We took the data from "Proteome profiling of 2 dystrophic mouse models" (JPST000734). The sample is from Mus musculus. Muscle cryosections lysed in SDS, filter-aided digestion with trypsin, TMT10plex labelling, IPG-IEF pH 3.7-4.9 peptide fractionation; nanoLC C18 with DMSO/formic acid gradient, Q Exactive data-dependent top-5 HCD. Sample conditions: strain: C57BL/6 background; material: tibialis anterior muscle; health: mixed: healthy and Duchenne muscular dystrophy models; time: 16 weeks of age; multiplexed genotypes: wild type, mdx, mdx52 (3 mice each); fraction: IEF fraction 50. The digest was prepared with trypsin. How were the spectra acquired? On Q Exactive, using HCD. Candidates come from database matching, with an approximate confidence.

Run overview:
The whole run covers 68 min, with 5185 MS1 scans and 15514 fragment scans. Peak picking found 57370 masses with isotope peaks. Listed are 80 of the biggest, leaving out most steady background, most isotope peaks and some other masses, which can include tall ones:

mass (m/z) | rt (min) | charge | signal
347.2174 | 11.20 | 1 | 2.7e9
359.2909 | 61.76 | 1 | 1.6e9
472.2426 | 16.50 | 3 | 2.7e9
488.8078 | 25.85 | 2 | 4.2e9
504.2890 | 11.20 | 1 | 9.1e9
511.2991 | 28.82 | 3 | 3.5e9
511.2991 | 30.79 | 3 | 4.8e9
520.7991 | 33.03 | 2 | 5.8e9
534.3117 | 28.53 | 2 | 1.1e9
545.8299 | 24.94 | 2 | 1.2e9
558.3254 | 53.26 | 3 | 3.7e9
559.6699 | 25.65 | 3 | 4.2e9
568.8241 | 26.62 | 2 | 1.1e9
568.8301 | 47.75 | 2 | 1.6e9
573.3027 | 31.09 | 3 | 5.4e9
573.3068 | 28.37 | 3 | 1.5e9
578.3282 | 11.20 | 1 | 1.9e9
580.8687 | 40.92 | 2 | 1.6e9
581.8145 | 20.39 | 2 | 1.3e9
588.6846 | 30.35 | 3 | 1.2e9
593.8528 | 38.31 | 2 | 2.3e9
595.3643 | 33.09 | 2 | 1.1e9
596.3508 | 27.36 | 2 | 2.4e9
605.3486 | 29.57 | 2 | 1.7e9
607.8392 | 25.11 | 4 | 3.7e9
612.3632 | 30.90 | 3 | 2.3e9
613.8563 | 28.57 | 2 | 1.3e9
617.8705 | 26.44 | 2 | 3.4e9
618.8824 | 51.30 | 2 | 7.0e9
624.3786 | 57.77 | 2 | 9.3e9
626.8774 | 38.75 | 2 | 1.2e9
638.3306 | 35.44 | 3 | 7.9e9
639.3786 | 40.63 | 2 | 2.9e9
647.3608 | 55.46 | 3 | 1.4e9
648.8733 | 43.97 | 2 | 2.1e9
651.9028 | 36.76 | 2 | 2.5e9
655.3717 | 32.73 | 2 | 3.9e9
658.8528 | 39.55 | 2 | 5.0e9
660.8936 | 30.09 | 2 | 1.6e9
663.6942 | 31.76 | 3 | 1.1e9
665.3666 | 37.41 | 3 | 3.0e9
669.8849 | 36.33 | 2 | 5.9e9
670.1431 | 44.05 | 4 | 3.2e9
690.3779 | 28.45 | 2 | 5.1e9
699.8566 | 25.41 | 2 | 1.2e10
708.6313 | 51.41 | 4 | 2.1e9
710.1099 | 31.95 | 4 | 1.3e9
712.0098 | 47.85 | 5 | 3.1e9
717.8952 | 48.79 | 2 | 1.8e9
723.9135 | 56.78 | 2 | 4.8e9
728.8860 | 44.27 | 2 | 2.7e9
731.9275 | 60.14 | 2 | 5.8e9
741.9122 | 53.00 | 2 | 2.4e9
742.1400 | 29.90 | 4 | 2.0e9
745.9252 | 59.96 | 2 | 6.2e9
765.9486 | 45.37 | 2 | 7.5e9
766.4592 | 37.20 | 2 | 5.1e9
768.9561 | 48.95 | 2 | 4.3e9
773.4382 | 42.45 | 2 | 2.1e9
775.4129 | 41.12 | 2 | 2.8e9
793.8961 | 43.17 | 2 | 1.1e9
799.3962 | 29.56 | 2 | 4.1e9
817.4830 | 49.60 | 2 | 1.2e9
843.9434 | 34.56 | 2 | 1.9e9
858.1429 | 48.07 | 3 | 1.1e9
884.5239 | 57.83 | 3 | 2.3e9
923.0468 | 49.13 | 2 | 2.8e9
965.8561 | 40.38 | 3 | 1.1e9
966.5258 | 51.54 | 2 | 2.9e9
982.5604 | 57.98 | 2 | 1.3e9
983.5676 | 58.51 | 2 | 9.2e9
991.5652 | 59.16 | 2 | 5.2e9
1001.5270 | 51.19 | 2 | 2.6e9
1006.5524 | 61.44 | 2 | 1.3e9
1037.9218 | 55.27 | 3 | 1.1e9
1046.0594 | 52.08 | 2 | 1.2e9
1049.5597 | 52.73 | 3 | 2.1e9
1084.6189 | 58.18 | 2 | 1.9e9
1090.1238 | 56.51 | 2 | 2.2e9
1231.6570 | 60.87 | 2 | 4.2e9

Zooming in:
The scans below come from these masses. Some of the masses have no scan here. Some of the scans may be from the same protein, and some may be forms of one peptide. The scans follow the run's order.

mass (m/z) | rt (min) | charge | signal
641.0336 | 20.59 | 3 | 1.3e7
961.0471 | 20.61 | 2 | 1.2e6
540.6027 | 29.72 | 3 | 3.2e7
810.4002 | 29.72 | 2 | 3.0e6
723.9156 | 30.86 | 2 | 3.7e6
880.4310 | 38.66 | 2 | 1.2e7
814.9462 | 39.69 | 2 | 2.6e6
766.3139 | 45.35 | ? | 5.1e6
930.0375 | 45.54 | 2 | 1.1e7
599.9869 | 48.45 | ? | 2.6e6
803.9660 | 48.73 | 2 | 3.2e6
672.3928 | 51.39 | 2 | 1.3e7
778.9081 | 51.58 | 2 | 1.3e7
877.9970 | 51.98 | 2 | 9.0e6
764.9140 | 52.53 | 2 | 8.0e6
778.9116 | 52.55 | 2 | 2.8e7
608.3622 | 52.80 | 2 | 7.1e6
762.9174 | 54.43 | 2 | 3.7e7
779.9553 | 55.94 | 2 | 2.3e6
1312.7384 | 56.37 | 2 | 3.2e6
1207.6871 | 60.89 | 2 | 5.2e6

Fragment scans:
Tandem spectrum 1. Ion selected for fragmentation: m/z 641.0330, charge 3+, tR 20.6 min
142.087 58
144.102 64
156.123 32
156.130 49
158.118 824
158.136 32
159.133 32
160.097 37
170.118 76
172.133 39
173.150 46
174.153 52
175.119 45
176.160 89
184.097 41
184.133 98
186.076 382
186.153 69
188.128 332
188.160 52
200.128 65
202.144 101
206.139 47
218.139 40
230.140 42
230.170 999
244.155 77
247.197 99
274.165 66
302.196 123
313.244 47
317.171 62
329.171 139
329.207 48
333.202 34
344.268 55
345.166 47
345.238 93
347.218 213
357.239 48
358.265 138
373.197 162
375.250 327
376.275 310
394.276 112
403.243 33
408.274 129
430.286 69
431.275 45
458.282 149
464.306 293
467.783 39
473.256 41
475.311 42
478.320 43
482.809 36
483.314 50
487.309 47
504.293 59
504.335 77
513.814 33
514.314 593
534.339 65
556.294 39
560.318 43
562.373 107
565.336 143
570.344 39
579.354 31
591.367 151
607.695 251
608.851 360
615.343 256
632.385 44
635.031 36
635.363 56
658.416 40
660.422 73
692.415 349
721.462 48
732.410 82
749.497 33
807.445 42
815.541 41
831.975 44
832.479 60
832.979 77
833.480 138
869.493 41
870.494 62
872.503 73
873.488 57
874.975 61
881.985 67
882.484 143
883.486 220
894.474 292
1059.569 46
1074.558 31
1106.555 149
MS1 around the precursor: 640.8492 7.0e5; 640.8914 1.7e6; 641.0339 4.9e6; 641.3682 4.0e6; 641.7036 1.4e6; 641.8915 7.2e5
Annotation:
376.275,y1
504.335,y2
591.367,y3
692.415,y4
807.445,y5
894.474,y6
1106.555,y8
732.410,y9(2+)
458.282,b1
815.541,b2
408.274,b2(2+)
514.314,b4(2+)
615.343,b6(2+)
358.265,y1-18
487.309,y2-17
244.155,y2-17(2+)
430.286,a1
635.031,parent-18(3+)
635.363,parent-17(3+)
570.344,K[TMT6plex]PD internal
230.170,intact tag
Match: [TMT6plex]-K[Succinyl]K[TMT6plex]PDSDTSQK[TMT6plex]
Estimated probability: 0.90

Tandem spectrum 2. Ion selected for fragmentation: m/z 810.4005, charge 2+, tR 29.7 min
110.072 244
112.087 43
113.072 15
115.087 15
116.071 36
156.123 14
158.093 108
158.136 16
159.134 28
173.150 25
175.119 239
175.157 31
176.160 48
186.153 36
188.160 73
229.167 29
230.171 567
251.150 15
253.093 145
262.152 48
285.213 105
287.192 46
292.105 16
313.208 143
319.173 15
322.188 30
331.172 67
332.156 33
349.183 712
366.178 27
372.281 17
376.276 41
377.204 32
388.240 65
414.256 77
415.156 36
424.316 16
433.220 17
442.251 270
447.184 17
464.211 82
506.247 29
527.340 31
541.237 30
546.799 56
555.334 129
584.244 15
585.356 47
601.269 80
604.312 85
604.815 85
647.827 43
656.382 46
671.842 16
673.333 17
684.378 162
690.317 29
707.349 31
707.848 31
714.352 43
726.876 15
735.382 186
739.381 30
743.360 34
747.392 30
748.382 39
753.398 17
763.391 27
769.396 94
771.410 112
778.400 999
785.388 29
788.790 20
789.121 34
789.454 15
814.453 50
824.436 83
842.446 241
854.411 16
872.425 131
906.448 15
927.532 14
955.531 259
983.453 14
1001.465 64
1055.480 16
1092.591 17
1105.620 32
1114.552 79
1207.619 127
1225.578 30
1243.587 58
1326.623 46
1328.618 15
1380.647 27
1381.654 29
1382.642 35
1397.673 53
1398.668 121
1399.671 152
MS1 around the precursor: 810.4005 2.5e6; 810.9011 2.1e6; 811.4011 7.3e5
Annotation:
175.119,y1
262.152,y2
349.183,y3
464.211,y4
601.269,y5
714.352,y6
785.388,y7
872.425,y8
1001.465,y9
1114.552,y10
1243.587,y11
377.204,b1
506.247,b2
748.382,b4
906.448,b6
158.093,y1-17
331.172,y3-18
332.156,y3-17
447.184,y4-17
584.244,y5-17
854.411,y8-18
983.453,y9-18
1225.578,y11-18
442.251,b2-64
555.334,b3-64
684.378,b4-64
771.410,b5-64
842.446,b6-64
955.531,b7-64
1092.591,b8-64
1207.619,b9-64
778.400,parent-64(2+)
322.188,ALH internal
366.178,LHD internal
110.072,imm. H
112.087,imm. R-17
230.171,intact tag
Match: [TMT6plex]-M[Oxidation]ELESALHDSSR
Estimated probability: 0.99

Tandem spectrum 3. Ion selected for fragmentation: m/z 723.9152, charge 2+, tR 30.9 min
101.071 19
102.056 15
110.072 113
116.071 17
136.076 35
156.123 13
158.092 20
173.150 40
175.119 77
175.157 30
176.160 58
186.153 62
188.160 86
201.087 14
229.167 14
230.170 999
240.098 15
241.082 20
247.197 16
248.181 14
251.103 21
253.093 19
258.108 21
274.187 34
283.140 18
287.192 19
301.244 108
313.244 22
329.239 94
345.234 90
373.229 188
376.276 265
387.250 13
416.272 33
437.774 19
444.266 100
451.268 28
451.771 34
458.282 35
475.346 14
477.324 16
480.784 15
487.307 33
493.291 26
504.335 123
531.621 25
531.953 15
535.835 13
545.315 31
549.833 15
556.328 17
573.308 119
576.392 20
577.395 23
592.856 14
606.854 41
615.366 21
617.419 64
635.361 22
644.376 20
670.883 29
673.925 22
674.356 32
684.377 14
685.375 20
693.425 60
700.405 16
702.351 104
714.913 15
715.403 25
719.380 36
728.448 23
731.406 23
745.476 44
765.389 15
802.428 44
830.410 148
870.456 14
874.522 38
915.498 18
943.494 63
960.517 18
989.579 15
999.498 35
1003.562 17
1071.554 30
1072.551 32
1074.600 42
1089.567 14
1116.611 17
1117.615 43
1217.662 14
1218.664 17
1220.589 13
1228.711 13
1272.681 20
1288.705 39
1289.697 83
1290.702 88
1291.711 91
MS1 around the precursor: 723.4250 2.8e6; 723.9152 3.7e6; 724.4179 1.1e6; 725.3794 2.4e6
Annotation:
376.276,y1
504.335,y2
617.419,y3
745.476,y4
874.522,y5
1003.562,y6
1074.600,y7
373.229,b1
444.266,b2
573.308,b3
702.351,b4
830.410,b5
943.494,b6
1071.554,b7
487.307,y2-17
728.448,y4-17
345.234,a1
416.272,a2
545.315,a3
674.356,a4
915.498,a6
714.913,parent-18(2+)
715.403,parent-17(2+)
101.071,imm. Q
102.056,imm. E
230.170,intact tag
1072.551,b7+i
Match: [TMT6plex]-E[Methyl]AEEQLQK[TMT6plex]
Estimated probability: 0.90

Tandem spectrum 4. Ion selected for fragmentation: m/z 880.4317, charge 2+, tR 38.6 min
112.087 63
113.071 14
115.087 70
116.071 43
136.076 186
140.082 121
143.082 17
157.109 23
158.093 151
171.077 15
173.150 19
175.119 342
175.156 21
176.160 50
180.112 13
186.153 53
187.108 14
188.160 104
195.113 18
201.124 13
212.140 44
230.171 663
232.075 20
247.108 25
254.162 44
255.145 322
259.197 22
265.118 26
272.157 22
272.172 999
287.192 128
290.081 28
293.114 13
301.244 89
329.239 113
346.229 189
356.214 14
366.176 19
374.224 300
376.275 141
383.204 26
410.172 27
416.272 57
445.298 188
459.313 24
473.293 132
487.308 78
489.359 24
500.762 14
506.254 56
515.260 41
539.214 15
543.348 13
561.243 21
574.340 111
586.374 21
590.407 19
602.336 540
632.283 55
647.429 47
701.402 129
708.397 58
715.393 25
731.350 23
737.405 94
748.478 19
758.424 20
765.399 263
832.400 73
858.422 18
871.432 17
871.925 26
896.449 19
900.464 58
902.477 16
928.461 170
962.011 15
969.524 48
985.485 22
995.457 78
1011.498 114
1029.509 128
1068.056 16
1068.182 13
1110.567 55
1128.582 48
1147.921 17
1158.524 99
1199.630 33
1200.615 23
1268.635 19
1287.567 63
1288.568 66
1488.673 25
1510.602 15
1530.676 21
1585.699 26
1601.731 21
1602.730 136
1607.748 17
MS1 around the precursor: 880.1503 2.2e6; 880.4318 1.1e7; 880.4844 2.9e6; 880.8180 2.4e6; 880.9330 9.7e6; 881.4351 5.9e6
Annotation:
175.119,y1
272.172,y2
561.243,y4
632.283,y5
731.350,y6
366.176,y6(2+)
832.400,y7
995.457,y8
1158.524,y9
1287.567,y10
287.192,b1
374.224,b2
473.293,b3
602.336,b4
765.399,b5
928.461,b6
1029.509,b7
1128.582,b8
157.109,y1-18
158.093,y1-17
254.162,y2-18
255.145,y2-17
383.204,y3-18
356.214,b2-18
1011.498,b7-18
1110.567,b8-18
259.197,a1
346.229,a2
445.298,a3
574.340,a4
737.405,a5
900.464,a6
871.432,parent-18(2+)
871.925,parent-17(2+)
187.108,SV internal
201.124,TV internal
232.075,AC[Carbamidomethyl] internal
247.108,YT-18 internal
265.118,YT internal
290.081,C[Carbamidomethyl]E internal
293.114,EY internal
112.087,imm. R-17
136.076,imm. Y
230.171,intact tag
1288.568,y10+i
Match: [TMT6plex]-GSVEYYTVAC[Carbamidomethyl]EPR
Estimated probability: 0.99

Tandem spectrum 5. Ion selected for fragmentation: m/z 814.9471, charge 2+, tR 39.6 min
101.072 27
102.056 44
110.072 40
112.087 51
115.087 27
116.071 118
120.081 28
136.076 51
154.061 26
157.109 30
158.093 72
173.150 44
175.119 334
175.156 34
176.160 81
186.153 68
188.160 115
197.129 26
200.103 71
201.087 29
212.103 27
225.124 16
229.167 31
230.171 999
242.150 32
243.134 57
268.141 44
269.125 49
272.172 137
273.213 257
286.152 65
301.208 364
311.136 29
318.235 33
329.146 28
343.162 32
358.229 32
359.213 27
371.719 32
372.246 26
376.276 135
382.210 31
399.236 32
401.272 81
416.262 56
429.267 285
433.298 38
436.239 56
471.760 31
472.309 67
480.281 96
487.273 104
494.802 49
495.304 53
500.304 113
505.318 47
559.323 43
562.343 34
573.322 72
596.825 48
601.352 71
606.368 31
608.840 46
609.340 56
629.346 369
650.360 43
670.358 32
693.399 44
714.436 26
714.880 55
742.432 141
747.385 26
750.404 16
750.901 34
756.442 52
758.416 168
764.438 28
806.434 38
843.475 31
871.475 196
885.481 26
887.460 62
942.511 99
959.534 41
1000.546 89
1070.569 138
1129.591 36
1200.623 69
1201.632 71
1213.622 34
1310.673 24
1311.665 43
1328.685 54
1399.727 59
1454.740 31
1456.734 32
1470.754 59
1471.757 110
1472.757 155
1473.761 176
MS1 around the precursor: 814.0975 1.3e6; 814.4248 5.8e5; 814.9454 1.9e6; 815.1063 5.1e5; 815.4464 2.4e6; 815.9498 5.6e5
Annotation:
175.119,y1
416.262,y3
559.323,y4
758.416,y6
887.460,y7
1000.546,y8
1129.591,y9
1200.623,y10
1328.685,y11
301.208,b1
429.267,b2
500.304,b3
629.346,b4
742.432,b5
871.475,b6
942.511,b7
1070.569,b8
1213.622,b9
157.109,y1-18
158.093,y1-17
286.152,y2-17
399.236,y3-17
670.358,y5-17
1310.673,y11-18
1311.665,y11-17
273.213,a1
401.272,a2
472.309,a3
601.352,a4
714.436,a5
843.475,a6
806.434,parent-17(2+)
200.103,QA internal
201.087,AE internal
225.124,EL-18 internal
242.150,LQ internal
243.134,EL internal
311.136,QAE-18 internal
329.146,QAE internal
343.162,AQE[Methyl] internal
101.072,imm. Q
102.056,imm. E
112.087,imm. R-17
230.171,intact tag
1201.632,y10+i
Match: [TMT6plex]-AQAELEAQE[Methyl]LQR
Estimated probability: 0.90

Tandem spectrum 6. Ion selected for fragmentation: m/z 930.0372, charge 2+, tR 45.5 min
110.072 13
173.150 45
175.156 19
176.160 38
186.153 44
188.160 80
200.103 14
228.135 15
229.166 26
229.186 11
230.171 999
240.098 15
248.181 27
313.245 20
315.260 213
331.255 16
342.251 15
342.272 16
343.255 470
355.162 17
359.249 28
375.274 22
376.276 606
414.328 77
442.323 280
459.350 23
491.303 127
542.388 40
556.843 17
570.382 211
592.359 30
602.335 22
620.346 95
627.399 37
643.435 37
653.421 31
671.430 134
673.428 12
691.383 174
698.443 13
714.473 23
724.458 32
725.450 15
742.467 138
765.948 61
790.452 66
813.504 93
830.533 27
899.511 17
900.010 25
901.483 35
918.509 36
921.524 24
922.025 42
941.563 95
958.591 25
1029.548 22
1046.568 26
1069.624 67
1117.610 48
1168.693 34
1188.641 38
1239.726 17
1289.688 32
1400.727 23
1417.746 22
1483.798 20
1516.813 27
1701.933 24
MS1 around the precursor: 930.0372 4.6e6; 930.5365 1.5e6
Annotation:
376.276,y1
491.303,y2
620.346,y3
691.383,y4
790.452,y5
918.509,y6
1046.568,y7
1117.610,y8
1188.641,y9
1289.688,y10
1417.746,y11
1516.813,y12
343.255,b1
442.323,b2
570.382,b3
671.430,b4
742.467,b5
813.504,b6
941.563,b7
1069.624,b8
1168.693,b9
1239.726,b10
1483.798,b12
359.249,y1-17
602.335,y3-18
901.483,y6-17
1029.548,y7-17
1400.727,y11-17
653.421,b4-18
724.458,b5-18
315.260,a1
414.328,a2
542.388,a3
643.435,a4
714.473,a5
921.524,parent-17(2+)
200.103,AQ internal
228.135,VQ internal
230.171,intact tag
922.025,parent-17(2+)+i
Match: [TMT6plex]-LVQTAAQQVAEDK[TMT6plex]
Estimated probability: 0.99

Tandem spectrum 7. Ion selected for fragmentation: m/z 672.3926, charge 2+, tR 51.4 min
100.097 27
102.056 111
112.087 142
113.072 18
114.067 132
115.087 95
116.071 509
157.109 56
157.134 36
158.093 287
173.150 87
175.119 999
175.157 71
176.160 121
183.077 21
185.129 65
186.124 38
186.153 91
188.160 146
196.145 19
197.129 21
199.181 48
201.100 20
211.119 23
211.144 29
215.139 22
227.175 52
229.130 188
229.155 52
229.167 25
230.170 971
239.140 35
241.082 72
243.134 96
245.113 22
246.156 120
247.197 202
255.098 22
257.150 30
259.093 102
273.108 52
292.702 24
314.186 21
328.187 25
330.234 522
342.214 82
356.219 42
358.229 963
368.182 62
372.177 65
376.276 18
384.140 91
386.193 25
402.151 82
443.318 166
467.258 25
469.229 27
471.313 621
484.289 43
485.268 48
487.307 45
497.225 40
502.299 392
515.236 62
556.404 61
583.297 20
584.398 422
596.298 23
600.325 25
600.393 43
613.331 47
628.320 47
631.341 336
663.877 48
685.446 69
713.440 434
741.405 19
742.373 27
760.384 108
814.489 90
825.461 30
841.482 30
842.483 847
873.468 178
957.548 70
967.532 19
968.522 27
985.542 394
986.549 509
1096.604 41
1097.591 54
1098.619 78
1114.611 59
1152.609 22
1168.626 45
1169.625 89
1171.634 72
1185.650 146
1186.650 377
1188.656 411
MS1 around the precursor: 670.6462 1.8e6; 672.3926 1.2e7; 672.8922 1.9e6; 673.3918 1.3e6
Annotation:
175.119,y1
246.156,y2
502.299,y4
631.341,y5
760.384,y6
873.468,y7
986.549,y8
358.229,b1
471.313,b2
584.398,b3
713.440,b4
842.483,b5
985.542,b6
1098.619,b7
157.109,y1-18
158.093,y1-17
229.130,y2-17
342.214,y3-17
484.289,y4-18
485.268,y4-17
613.331,y5-18
742.373,y6-18
825.461,b5-17
967.532,b6-18
968.522,b6-17
330.234,a1
443.318,a2
556.404,a3
685.446,a4
814.489,a5
957.548,a6
663.877,parent-17(2+)
157.134,LA-28 internal
185.129,LA internal
199.181,LL-28 internal
215.139,LE-28 internal
227.175,LL internal
229.155,E[Methyl]L-28 internal
239.140,E[Methyl]L-18 internal
241.082,EE-18 internal
243.134,LE internal
245.113,EE[Methyl]-28 internal
255.098,EE[Methyl]-18 internal
257.150,E[Methyl]L internal
259.093,EE internal
273.108,EE[Methyl] internal
328.187,E[Methyl]LA internal
356.219,LLE internal
368.182,EE[Methyl]L-18 internal
372.177,LEE internal
384.140,EEE[Methyl]-18 internal
386.193,EE[Methyl]L internal
402.151,EEE[Methyl] internal
515.236,LEEE[Methyl] internal
102.056,imm. E
112.087,imm. R-17
230.170,intact tag
Match: [TMT6plex]-QLLEEE[Methyl]LAR
Estimated probability: 0.90

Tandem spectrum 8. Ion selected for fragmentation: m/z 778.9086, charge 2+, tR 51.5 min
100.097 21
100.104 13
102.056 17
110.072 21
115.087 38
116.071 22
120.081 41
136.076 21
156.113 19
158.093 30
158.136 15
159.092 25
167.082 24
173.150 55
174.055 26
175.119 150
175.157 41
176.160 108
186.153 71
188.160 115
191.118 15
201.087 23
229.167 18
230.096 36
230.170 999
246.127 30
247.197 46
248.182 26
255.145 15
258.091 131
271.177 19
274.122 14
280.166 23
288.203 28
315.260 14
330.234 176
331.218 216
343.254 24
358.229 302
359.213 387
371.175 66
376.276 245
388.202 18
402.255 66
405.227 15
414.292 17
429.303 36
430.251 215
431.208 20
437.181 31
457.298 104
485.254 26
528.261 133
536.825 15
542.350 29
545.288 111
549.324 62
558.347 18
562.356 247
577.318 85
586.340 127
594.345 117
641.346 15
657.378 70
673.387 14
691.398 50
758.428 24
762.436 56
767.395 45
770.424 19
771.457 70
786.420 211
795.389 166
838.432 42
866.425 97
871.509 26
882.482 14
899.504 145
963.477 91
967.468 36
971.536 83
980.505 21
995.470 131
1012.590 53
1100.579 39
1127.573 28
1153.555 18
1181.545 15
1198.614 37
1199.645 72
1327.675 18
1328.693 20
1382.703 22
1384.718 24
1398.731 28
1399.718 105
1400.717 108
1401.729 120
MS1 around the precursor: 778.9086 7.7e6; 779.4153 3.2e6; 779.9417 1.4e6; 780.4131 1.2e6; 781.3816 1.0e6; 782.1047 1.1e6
Annotation:
376.276,y1
562.356,y2
691.398,y3
762.436,y4
980.505,y5
1127.573,y6
1198.614,y7
359.213,b1
430.251,b2
577.318,b3
795.389,b4
866.425,b5
995.470,b6
1181.545,b7
673.387,y3-18
963.477,y5-17
331.218,a1
402.255,a2
549.324,a3
767.395,a4
838.432,a5
967.468,a6
1153.555,a7
437.181,AFW[Dioxidation] internal
102.056,imm. E
120.081,imm. F
159.092,imm. W
230.170,intact tag
Match: [TMT6plex]-EAFW[Dioxidation]AEWK[TMT6plex]
Estimated probability: 0.90

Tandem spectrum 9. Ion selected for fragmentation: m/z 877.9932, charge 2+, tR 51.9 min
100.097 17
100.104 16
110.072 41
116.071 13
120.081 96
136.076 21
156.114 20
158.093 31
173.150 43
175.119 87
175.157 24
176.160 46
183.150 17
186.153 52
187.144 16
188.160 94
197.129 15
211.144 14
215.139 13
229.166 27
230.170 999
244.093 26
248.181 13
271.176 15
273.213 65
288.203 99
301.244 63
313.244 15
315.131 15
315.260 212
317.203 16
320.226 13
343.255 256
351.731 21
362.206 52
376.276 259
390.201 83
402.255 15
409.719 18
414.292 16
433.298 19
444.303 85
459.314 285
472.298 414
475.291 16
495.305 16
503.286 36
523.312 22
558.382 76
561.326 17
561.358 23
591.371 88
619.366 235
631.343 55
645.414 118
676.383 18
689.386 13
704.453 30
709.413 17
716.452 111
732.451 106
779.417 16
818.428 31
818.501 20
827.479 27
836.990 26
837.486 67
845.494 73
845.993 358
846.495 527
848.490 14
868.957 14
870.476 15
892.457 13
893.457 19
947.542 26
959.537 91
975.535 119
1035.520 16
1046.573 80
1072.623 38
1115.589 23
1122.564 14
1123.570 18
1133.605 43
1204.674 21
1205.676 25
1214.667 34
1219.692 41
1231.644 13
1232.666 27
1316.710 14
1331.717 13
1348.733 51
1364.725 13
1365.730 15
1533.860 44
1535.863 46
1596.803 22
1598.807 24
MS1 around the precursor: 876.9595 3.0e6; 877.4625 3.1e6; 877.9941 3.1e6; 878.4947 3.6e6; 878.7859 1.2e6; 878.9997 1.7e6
Annotation:
376.276,y1
523.312,y2
709.413,y4
343.255,b1
472.298,b2
619.366,b3
732.451,b4
846.495,b5
975.535,b6
1046.573,b7
1133.605,b8
1232.666,b9
459.314,y2-64
558.382,y3-64
645.414,y4-64
716.452,y5-64
845.494,y6-64
892.457,y6-17
959.537,y7-64
1072.623,y8-64
1219.692,y9-64
1348.733,y10-64
1115.589,b8-18
1214.667,b9-18
315.260,a1
444.303,a2
591.371,a3
704.453,a4
818.501,a5
947.542,a6
1204.674,a9
845.993,parent-64(2+)
315.131,NEA internal
390.201,EFL internal
120.081,imm. F
230.170,intact tag
1205.676,a9+i
Match: [TMT6plex]-IEFLNEASVM[Oxidation]K[TMT6plex]
Estimated probability: 0.99

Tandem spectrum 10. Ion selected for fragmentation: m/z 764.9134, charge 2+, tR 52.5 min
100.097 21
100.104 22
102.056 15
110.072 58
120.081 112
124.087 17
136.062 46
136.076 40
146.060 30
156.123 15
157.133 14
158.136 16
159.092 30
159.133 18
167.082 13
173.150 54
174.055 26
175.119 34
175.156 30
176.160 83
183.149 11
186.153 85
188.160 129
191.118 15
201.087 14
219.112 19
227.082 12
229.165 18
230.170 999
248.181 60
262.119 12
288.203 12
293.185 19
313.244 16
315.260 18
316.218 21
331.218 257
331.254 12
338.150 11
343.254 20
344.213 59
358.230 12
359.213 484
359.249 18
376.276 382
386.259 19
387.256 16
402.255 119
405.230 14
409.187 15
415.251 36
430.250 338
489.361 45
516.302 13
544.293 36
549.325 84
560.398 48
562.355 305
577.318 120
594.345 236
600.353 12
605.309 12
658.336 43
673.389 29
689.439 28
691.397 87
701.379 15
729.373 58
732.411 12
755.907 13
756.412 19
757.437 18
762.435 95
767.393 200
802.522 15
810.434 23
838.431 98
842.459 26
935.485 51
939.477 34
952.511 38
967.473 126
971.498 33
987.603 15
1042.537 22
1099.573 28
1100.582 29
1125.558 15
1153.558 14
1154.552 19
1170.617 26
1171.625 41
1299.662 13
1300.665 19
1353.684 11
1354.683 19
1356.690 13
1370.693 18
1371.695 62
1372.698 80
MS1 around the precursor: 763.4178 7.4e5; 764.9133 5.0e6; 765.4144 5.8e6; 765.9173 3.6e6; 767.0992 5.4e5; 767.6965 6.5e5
Against scan 8, the neutral mass is about 27.99 Da lighter. The peaks in common include that scan's b1, b2, b3, y1, y2, y3 and y4. Moved by the same mass: scan 8's b4 to 767.393, b5 to 838.431, b6 to 967.473, b7 to 1153.558, y5 to 952.511.
Annotation:
376.276,y1
562.355,y2
691.397,y3
762.435,y4
952.511,y5
1099.573,y6
1170.617,y7
359.213,b1
430.250,b2
577.318,b3
767.393,b4
838.431,b5
967.473,b6
1153.558,b7
359.249,y1-17
673.389,y3-18
935.485,y5-17
331.218,a1
402.255,a2
549.325,a3
810.434,a5
939.477,a6
1125.558,a7
755.907,parent-18(2+)
191.118,AF-28 internal
201.087,AE internal
219.112,AF internal
262.119,W[Trp->Kynurenin]A internal
338.150,FW[Trp->Kynurenin] internal
409.187,AFW[Trp->Kynurenin] internal
102.056,imm. E
120.081,imm. F
159.092,imm. W
230.170,intact tag
756.412,parent-18(2+)+i
1100.582,y6+i
1154.552,b7+i
Match: [TMT6plex]-EAFW[Trp->Kynurenin]AEWK[TMT6plex]
Estimated probability: 0.90

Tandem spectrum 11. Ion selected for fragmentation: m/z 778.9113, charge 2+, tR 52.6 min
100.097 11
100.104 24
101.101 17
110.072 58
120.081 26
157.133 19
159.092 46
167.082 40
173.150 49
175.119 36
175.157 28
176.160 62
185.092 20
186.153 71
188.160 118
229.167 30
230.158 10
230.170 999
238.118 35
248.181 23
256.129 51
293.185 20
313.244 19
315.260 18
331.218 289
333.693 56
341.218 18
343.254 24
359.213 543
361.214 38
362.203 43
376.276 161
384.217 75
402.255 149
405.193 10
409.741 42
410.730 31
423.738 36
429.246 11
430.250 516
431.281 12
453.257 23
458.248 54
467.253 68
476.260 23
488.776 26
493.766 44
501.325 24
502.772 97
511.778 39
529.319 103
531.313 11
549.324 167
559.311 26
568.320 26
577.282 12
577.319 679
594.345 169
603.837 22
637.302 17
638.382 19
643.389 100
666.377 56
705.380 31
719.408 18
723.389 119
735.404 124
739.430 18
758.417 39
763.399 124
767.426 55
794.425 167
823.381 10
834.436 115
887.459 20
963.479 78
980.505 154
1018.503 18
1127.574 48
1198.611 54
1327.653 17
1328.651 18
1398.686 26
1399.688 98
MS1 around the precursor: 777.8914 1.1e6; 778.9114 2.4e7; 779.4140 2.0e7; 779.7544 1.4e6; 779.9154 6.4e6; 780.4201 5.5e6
The same precursor as scan 8. A modification may sit on another residue here, which would move the fragments between the two sites. Shared peaks include that scan's b1, b2, b3, y1, y5, y6 and y7.
Annotation:
376.276,y1
594.345,y2
723.389,y3
794.425,y4
980.505,y5
1127.574,y6
1198.611,y7
359.213,b1
430.250,b2
577.319,b3
763.399,b4
834.436,b5
963.479,b6
705.380,y3-18
559.311,b3-18
331.218,a1
402.255,a2
549.324,a3
735.404,a4
405.193,AFW internal
120.081,imm. F
159.092,imm. W
230.170,intact tag
Match: [TMT6plex]-EAFWAEW[Dioxidation]K[TMT6plex]
Estimated probability: 0.90

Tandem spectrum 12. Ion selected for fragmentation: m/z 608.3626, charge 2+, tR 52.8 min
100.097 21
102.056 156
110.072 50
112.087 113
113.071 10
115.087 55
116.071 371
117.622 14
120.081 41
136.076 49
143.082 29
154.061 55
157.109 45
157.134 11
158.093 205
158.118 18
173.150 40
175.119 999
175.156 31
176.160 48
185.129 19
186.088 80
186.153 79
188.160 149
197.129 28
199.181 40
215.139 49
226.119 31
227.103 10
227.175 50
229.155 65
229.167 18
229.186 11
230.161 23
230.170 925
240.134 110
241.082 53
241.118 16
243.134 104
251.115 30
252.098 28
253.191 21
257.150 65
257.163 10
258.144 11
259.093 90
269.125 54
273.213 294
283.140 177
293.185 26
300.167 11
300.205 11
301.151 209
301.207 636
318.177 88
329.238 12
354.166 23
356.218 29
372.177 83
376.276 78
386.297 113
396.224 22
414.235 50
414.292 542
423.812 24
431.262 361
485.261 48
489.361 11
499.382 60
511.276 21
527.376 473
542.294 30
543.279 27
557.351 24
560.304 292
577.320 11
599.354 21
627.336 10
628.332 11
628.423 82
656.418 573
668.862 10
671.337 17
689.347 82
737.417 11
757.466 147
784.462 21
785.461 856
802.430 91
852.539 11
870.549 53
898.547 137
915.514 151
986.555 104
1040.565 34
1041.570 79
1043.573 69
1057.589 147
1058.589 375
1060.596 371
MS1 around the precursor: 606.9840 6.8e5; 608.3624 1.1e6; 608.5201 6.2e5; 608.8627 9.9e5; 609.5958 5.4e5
Annotation:
175.119,y1
318.177,y2
431.262,y3
560.304,y4
689.347,y5
802.430,y6
915.514,y7
301.207,b1
414.292,b2
527.376,b3
656.418,b4
785.461,b5
898.547,b6
157.109,y1-18
158.093,y1-17
300.167,y2-18
301.151,y2-17
414.235,y3-17
542.294,y4-18
543.279,y4-17
671.337,y5-18
273.213,a1
386.297,a2
499.382,a3
628.423,a4
757.466,a5
870.549,a6
599.354,parent-18(2+)
199.181,LL-28 internal
215.139,LE-28 internal
227.175,LL internal
229.155,IE[Methyl]-28 internal
241.082,EE-18 internal
243.134,LE internal
257.150,IE[Methyl] internal
259.093,EE internal
354.166,LEE-18 internal
356.218,LLE internal
372.177,LEE internal
485.261,LLEE internal
102.056,imm. E
112.087,imm. R-17
230.170,intact tag
Match: [TMT6plex]-ALLEEIE[Methyl]R
Estimated probability: 0.90

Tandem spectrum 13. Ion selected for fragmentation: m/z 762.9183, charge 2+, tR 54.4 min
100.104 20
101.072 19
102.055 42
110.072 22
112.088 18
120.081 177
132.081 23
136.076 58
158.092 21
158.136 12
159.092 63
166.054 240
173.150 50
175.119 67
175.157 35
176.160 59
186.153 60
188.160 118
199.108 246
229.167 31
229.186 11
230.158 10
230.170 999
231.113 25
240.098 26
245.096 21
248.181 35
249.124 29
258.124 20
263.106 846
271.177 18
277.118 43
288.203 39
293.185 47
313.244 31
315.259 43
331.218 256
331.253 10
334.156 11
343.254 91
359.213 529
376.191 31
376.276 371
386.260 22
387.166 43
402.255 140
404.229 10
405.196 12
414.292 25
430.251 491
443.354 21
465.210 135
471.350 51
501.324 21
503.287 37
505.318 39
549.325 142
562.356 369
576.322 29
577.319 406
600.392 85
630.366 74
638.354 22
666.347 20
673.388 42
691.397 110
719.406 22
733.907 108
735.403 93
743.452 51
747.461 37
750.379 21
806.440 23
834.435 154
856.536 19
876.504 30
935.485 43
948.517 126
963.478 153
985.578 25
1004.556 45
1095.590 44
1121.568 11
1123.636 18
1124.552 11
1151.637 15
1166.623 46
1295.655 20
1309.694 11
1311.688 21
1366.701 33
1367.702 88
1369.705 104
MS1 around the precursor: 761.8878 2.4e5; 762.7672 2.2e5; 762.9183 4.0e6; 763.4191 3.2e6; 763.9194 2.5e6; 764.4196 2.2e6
Compared with scan 10, this peptide measures about 3.99 Da lighter. Shared peaks include scan 10's b1, b2, b3, y1, y2 and y3. Shifted by that mass: scan 10's b5 to 834.435, b6 to 963.478, y5 to 948.517, y6 to 1095.590, y7 to 1166.623.
Annotation:
376.276,y1
562.356,y2
691.397,y3
948.517,y5
1095.590,y6
1166.623,y7
359.213,b1
430.251,b2
577.319,b3
834.435,b5
963.478,b6
673.388,y3-18
331.218,a1
402.255,a2
549.325,a3
806.440,a5
935.485,a6
258.124,WA internal
334.156,FW internal
387.166,WAE internal
102.055,imm. E
120.081,imm. F
159.092,imm. W
230.170,intact tag
Match: [TMT6plex]-EAFWAEWK[TMT6plex]
Estimated probability: 0.98

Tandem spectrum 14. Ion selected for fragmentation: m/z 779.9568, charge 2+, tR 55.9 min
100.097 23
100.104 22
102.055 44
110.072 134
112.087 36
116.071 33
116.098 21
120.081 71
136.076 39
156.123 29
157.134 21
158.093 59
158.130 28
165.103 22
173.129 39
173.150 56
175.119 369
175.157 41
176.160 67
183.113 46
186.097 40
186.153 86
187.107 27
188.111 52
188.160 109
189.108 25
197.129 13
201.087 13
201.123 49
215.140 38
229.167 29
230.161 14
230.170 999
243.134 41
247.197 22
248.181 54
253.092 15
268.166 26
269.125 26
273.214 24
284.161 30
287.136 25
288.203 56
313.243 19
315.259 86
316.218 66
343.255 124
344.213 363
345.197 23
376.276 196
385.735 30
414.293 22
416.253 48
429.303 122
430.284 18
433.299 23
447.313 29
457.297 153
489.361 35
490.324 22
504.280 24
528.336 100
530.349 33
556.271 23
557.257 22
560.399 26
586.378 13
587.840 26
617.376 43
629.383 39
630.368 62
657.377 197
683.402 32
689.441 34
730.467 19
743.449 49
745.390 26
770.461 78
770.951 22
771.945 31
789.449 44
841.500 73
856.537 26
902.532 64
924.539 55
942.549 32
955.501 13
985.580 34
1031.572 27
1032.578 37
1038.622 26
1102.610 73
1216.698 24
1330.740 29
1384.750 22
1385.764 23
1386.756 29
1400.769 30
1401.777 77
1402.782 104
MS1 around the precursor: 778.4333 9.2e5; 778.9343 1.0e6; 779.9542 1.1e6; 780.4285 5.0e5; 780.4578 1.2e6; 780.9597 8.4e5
Annotation:
175.119,y1
504.280,y4
789.449,y7
902.532,y8
1031.572,y9
1102.610,y10
344.213,b1
457.297,b2
528.336,b3
657.377,b4
770.461,b5
841.500,b6
942.549,b7
158.093,y1-17
287.136,y2-17
924.539,b7-18
316.218,a1
429.303,a2
629.383,a4
770.951,parent-18(2+)
102.055,imm. E
112.087,imm. R-17
230.170,intact tag
Match: [TMT6plex]-NIAELATLSLER
Estimated probability: 0.99

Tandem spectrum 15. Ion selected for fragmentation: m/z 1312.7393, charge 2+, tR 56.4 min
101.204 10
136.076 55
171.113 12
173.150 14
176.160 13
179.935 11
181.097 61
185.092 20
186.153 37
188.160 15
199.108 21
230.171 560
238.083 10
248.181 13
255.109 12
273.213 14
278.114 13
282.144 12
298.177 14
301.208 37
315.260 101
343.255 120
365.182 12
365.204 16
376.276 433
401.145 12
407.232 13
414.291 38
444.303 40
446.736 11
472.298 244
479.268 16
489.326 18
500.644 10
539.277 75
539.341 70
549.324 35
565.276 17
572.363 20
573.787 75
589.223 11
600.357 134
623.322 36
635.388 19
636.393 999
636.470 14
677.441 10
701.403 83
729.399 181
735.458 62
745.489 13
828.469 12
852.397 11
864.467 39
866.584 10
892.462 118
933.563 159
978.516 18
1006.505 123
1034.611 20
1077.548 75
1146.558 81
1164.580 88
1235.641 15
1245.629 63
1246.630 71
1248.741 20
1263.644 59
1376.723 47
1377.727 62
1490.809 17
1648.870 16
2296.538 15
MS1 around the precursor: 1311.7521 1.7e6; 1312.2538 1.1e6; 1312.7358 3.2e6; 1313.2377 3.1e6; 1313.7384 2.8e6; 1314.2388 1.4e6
Annotation:
376.276,y1
539.341,y2
636.393,y3
735.458,y4
933.563,y6
1034.611,y7
1248.741,y9
343.255,b1
472.298,b2
600.357,b3
729.399,b4
892.462,b5
1006.505,b6
1077.548,b7
1164.580,b8
1263.644,b9
1376.723,b10
1146.558,b8-18
1245.629,b9-18
315.260,a1
444.303,a2
572.363,a3
701.403,a4
864.467,a5
978.516,a6
1235.641,a9
171.113,TP-28 internal
181.097,TP-18 internal
199.108,TP internal
278.114,YN internal
298.177,PTV internal
136.076,imm. Y
230.171,intact tag
1246.630,b9-18+i
1377.727,b10+i
Match: [TMT6plex]-LEQEYNASVILTTPTVPYK[TMT6plex]
Estimated probability: 0.99

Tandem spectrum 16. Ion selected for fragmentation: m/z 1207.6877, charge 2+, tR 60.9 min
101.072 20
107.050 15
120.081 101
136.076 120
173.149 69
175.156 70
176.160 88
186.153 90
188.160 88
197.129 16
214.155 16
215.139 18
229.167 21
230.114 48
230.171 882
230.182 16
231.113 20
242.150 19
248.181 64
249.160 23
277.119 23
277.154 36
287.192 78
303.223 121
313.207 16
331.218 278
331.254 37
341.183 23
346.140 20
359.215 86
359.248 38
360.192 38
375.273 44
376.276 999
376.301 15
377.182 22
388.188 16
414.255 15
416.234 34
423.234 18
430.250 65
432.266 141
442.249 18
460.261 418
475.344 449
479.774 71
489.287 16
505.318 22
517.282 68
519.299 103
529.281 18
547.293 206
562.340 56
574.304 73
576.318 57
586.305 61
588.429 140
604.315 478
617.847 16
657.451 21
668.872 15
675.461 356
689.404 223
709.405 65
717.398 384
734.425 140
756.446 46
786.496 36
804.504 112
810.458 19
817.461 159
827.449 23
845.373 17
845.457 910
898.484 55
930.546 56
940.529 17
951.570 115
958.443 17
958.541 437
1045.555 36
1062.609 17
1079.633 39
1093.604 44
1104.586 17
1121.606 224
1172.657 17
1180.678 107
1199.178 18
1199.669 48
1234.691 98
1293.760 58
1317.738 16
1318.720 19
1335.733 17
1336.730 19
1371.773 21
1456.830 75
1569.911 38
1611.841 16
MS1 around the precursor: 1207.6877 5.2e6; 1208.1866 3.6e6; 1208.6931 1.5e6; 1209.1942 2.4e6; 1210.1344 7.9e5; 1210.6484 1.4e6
Annotation:
376.276,y1
475.344,y2
588.429,y3
675.461,y4
804.504,y5
951.570,y6
1079.633,y7
1180.678,y8
1293.760,y9
1456.830,y10
1569.911,y11
331.218,b1
460.261,b2
547.293,b3
604.315,b4
717.398,b5
845.457,b6
958.541,b7
1121.606,b8
1234.691,b9
1335.733,b10
359.248,y1-17
657.451,y4-18
786.496,y5-18
1062.609,y7-17
442.249,b2-18
529.281,b3-18
586.305,b4-18
827.449,b6-18
940.529,b7-18
1104.586,b8-17
1318.720,b10-17
303.223,a1
432.266,a2
519.299,a3
576.318,a4
689.404,a5
817.461,a6
930.546,a7
1093.604,a8
1199.178,parent-17(2+)
197.129,LT-18 internal
214.155,LQ-28 internal
215.139,LT internal
230.114,TQ internal
242.150,LQ internal
249.160,IY-28 internal
277.119,FE internal
277.154,IY internal
377.182,TQF internal
101.072,imm. Q
120.081,imm. F
136.076,imm. Y
230.171,intact tag
1336.730,b10+i
Match: [TMT6plex]-TESGLQIYLTQFESLVK[TMT6plex]
Estimated probability: 0.99

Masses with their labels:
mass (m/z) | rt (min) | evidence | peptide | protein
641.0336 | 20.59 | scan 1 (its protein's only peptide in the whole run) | [TMT6plex]-K[Succinyl]K[TMT6plex]PDSDTSQK[TMT6plex] | junctin (rests on one peptide)
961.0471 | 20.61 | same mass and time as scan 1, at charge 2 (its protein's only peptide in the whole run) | [TMT6plex]-K[Succinyl]K[TMT6plex]PDSDTSQK[TMT6plex] | junctin (rests on one peptide)
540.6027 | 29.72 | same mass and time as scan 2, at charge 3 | [TMT6plex]-M[Oxidation]ELESALHDSSR | Gpc1
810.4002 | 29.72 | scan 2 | [TMT6plex]-M[Oxidation]ELESALHDSSR | Gpc1
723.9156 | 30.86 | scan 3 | [TMT6plex]-E[Methyl]AEEQLQK[TMT6plex] | Plec
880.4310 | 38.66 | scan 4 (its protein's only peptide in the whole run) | [TMT6plex]-GSVEYYTVAC[Carbamidomethyl]EPR | Ear6 (rests on one peptide)
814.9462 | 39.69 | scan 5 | [TMT6plex]-AQAELEAQE[Methyl]LQR | Plec
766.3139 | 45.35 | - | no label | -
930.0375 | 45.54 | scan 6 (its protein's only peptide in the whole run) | [TMT6plex]-LVQTAAQQVAEDK[TMT6plex] | Hikeshi (rests on one peptide)
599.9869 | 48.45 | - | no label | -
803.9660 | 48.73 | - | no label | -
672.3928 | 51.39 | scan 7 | [TMT6plex]-QLLEEE[Methyl]LAR | Plec
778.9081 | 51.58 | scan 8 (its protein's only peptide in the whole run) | [TMT6plex]-EAFW[Dioxidation]AEWK[TMT6plex] | Tcap (rests on one peptide)
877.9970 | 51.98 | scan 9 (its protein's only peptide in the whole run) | [TMT6plex]-IEFLNEASVM[Oxidation]K[TMT6plex] | Insr (or a close relative) (rests on one peptide)
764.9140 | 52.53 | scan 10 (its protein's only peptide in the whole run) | [TMT6plex]-EAFW[Trp->Kynurenin]AEWK[TMT6plex] | Tcap (rests on one peptide)
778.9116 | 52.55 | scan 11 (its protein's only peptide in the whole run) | [TMT6plex]-EAFWAEW[Dioxidation]K[TMT6plex] | Tcap (rests on one peptide)
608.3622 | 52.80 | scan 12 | [TMT6plex]-ALLEEIE[Methyl]R | Plec (or a close relative)
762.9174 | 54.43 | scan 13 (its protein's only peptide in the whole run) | [TMT6plex]-EAFWAEWK[TMT6plex] | Tcap (rests on one peptide)
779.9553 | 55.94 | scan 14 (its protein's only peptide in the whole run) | [TMT6plex]-NIAELATLSLER | Ercc4 (rests on one peptide)
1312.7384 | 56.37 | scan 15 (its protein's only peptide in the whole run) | [TMT6plex]-LEQEYNASVILTTPTVPYK[TMT6plex] | Guf1 (rests on one peptide)
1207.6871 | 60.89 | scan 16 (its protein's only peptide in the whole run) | [TMT6plex]-TESGLQIYLTQFESLVK[TMT6plex] | Procr (rests on one peptide)

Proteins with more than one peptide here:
- Scans 3, 5, 7 and 12: 4 peptides of Plectin (Plec, Q9QXS1). These scans cover residues 878-885, 1398-1405, 1529-1540 and 1875-1883 of its 4691 residues. 1 of the peptides could also come from a close relative.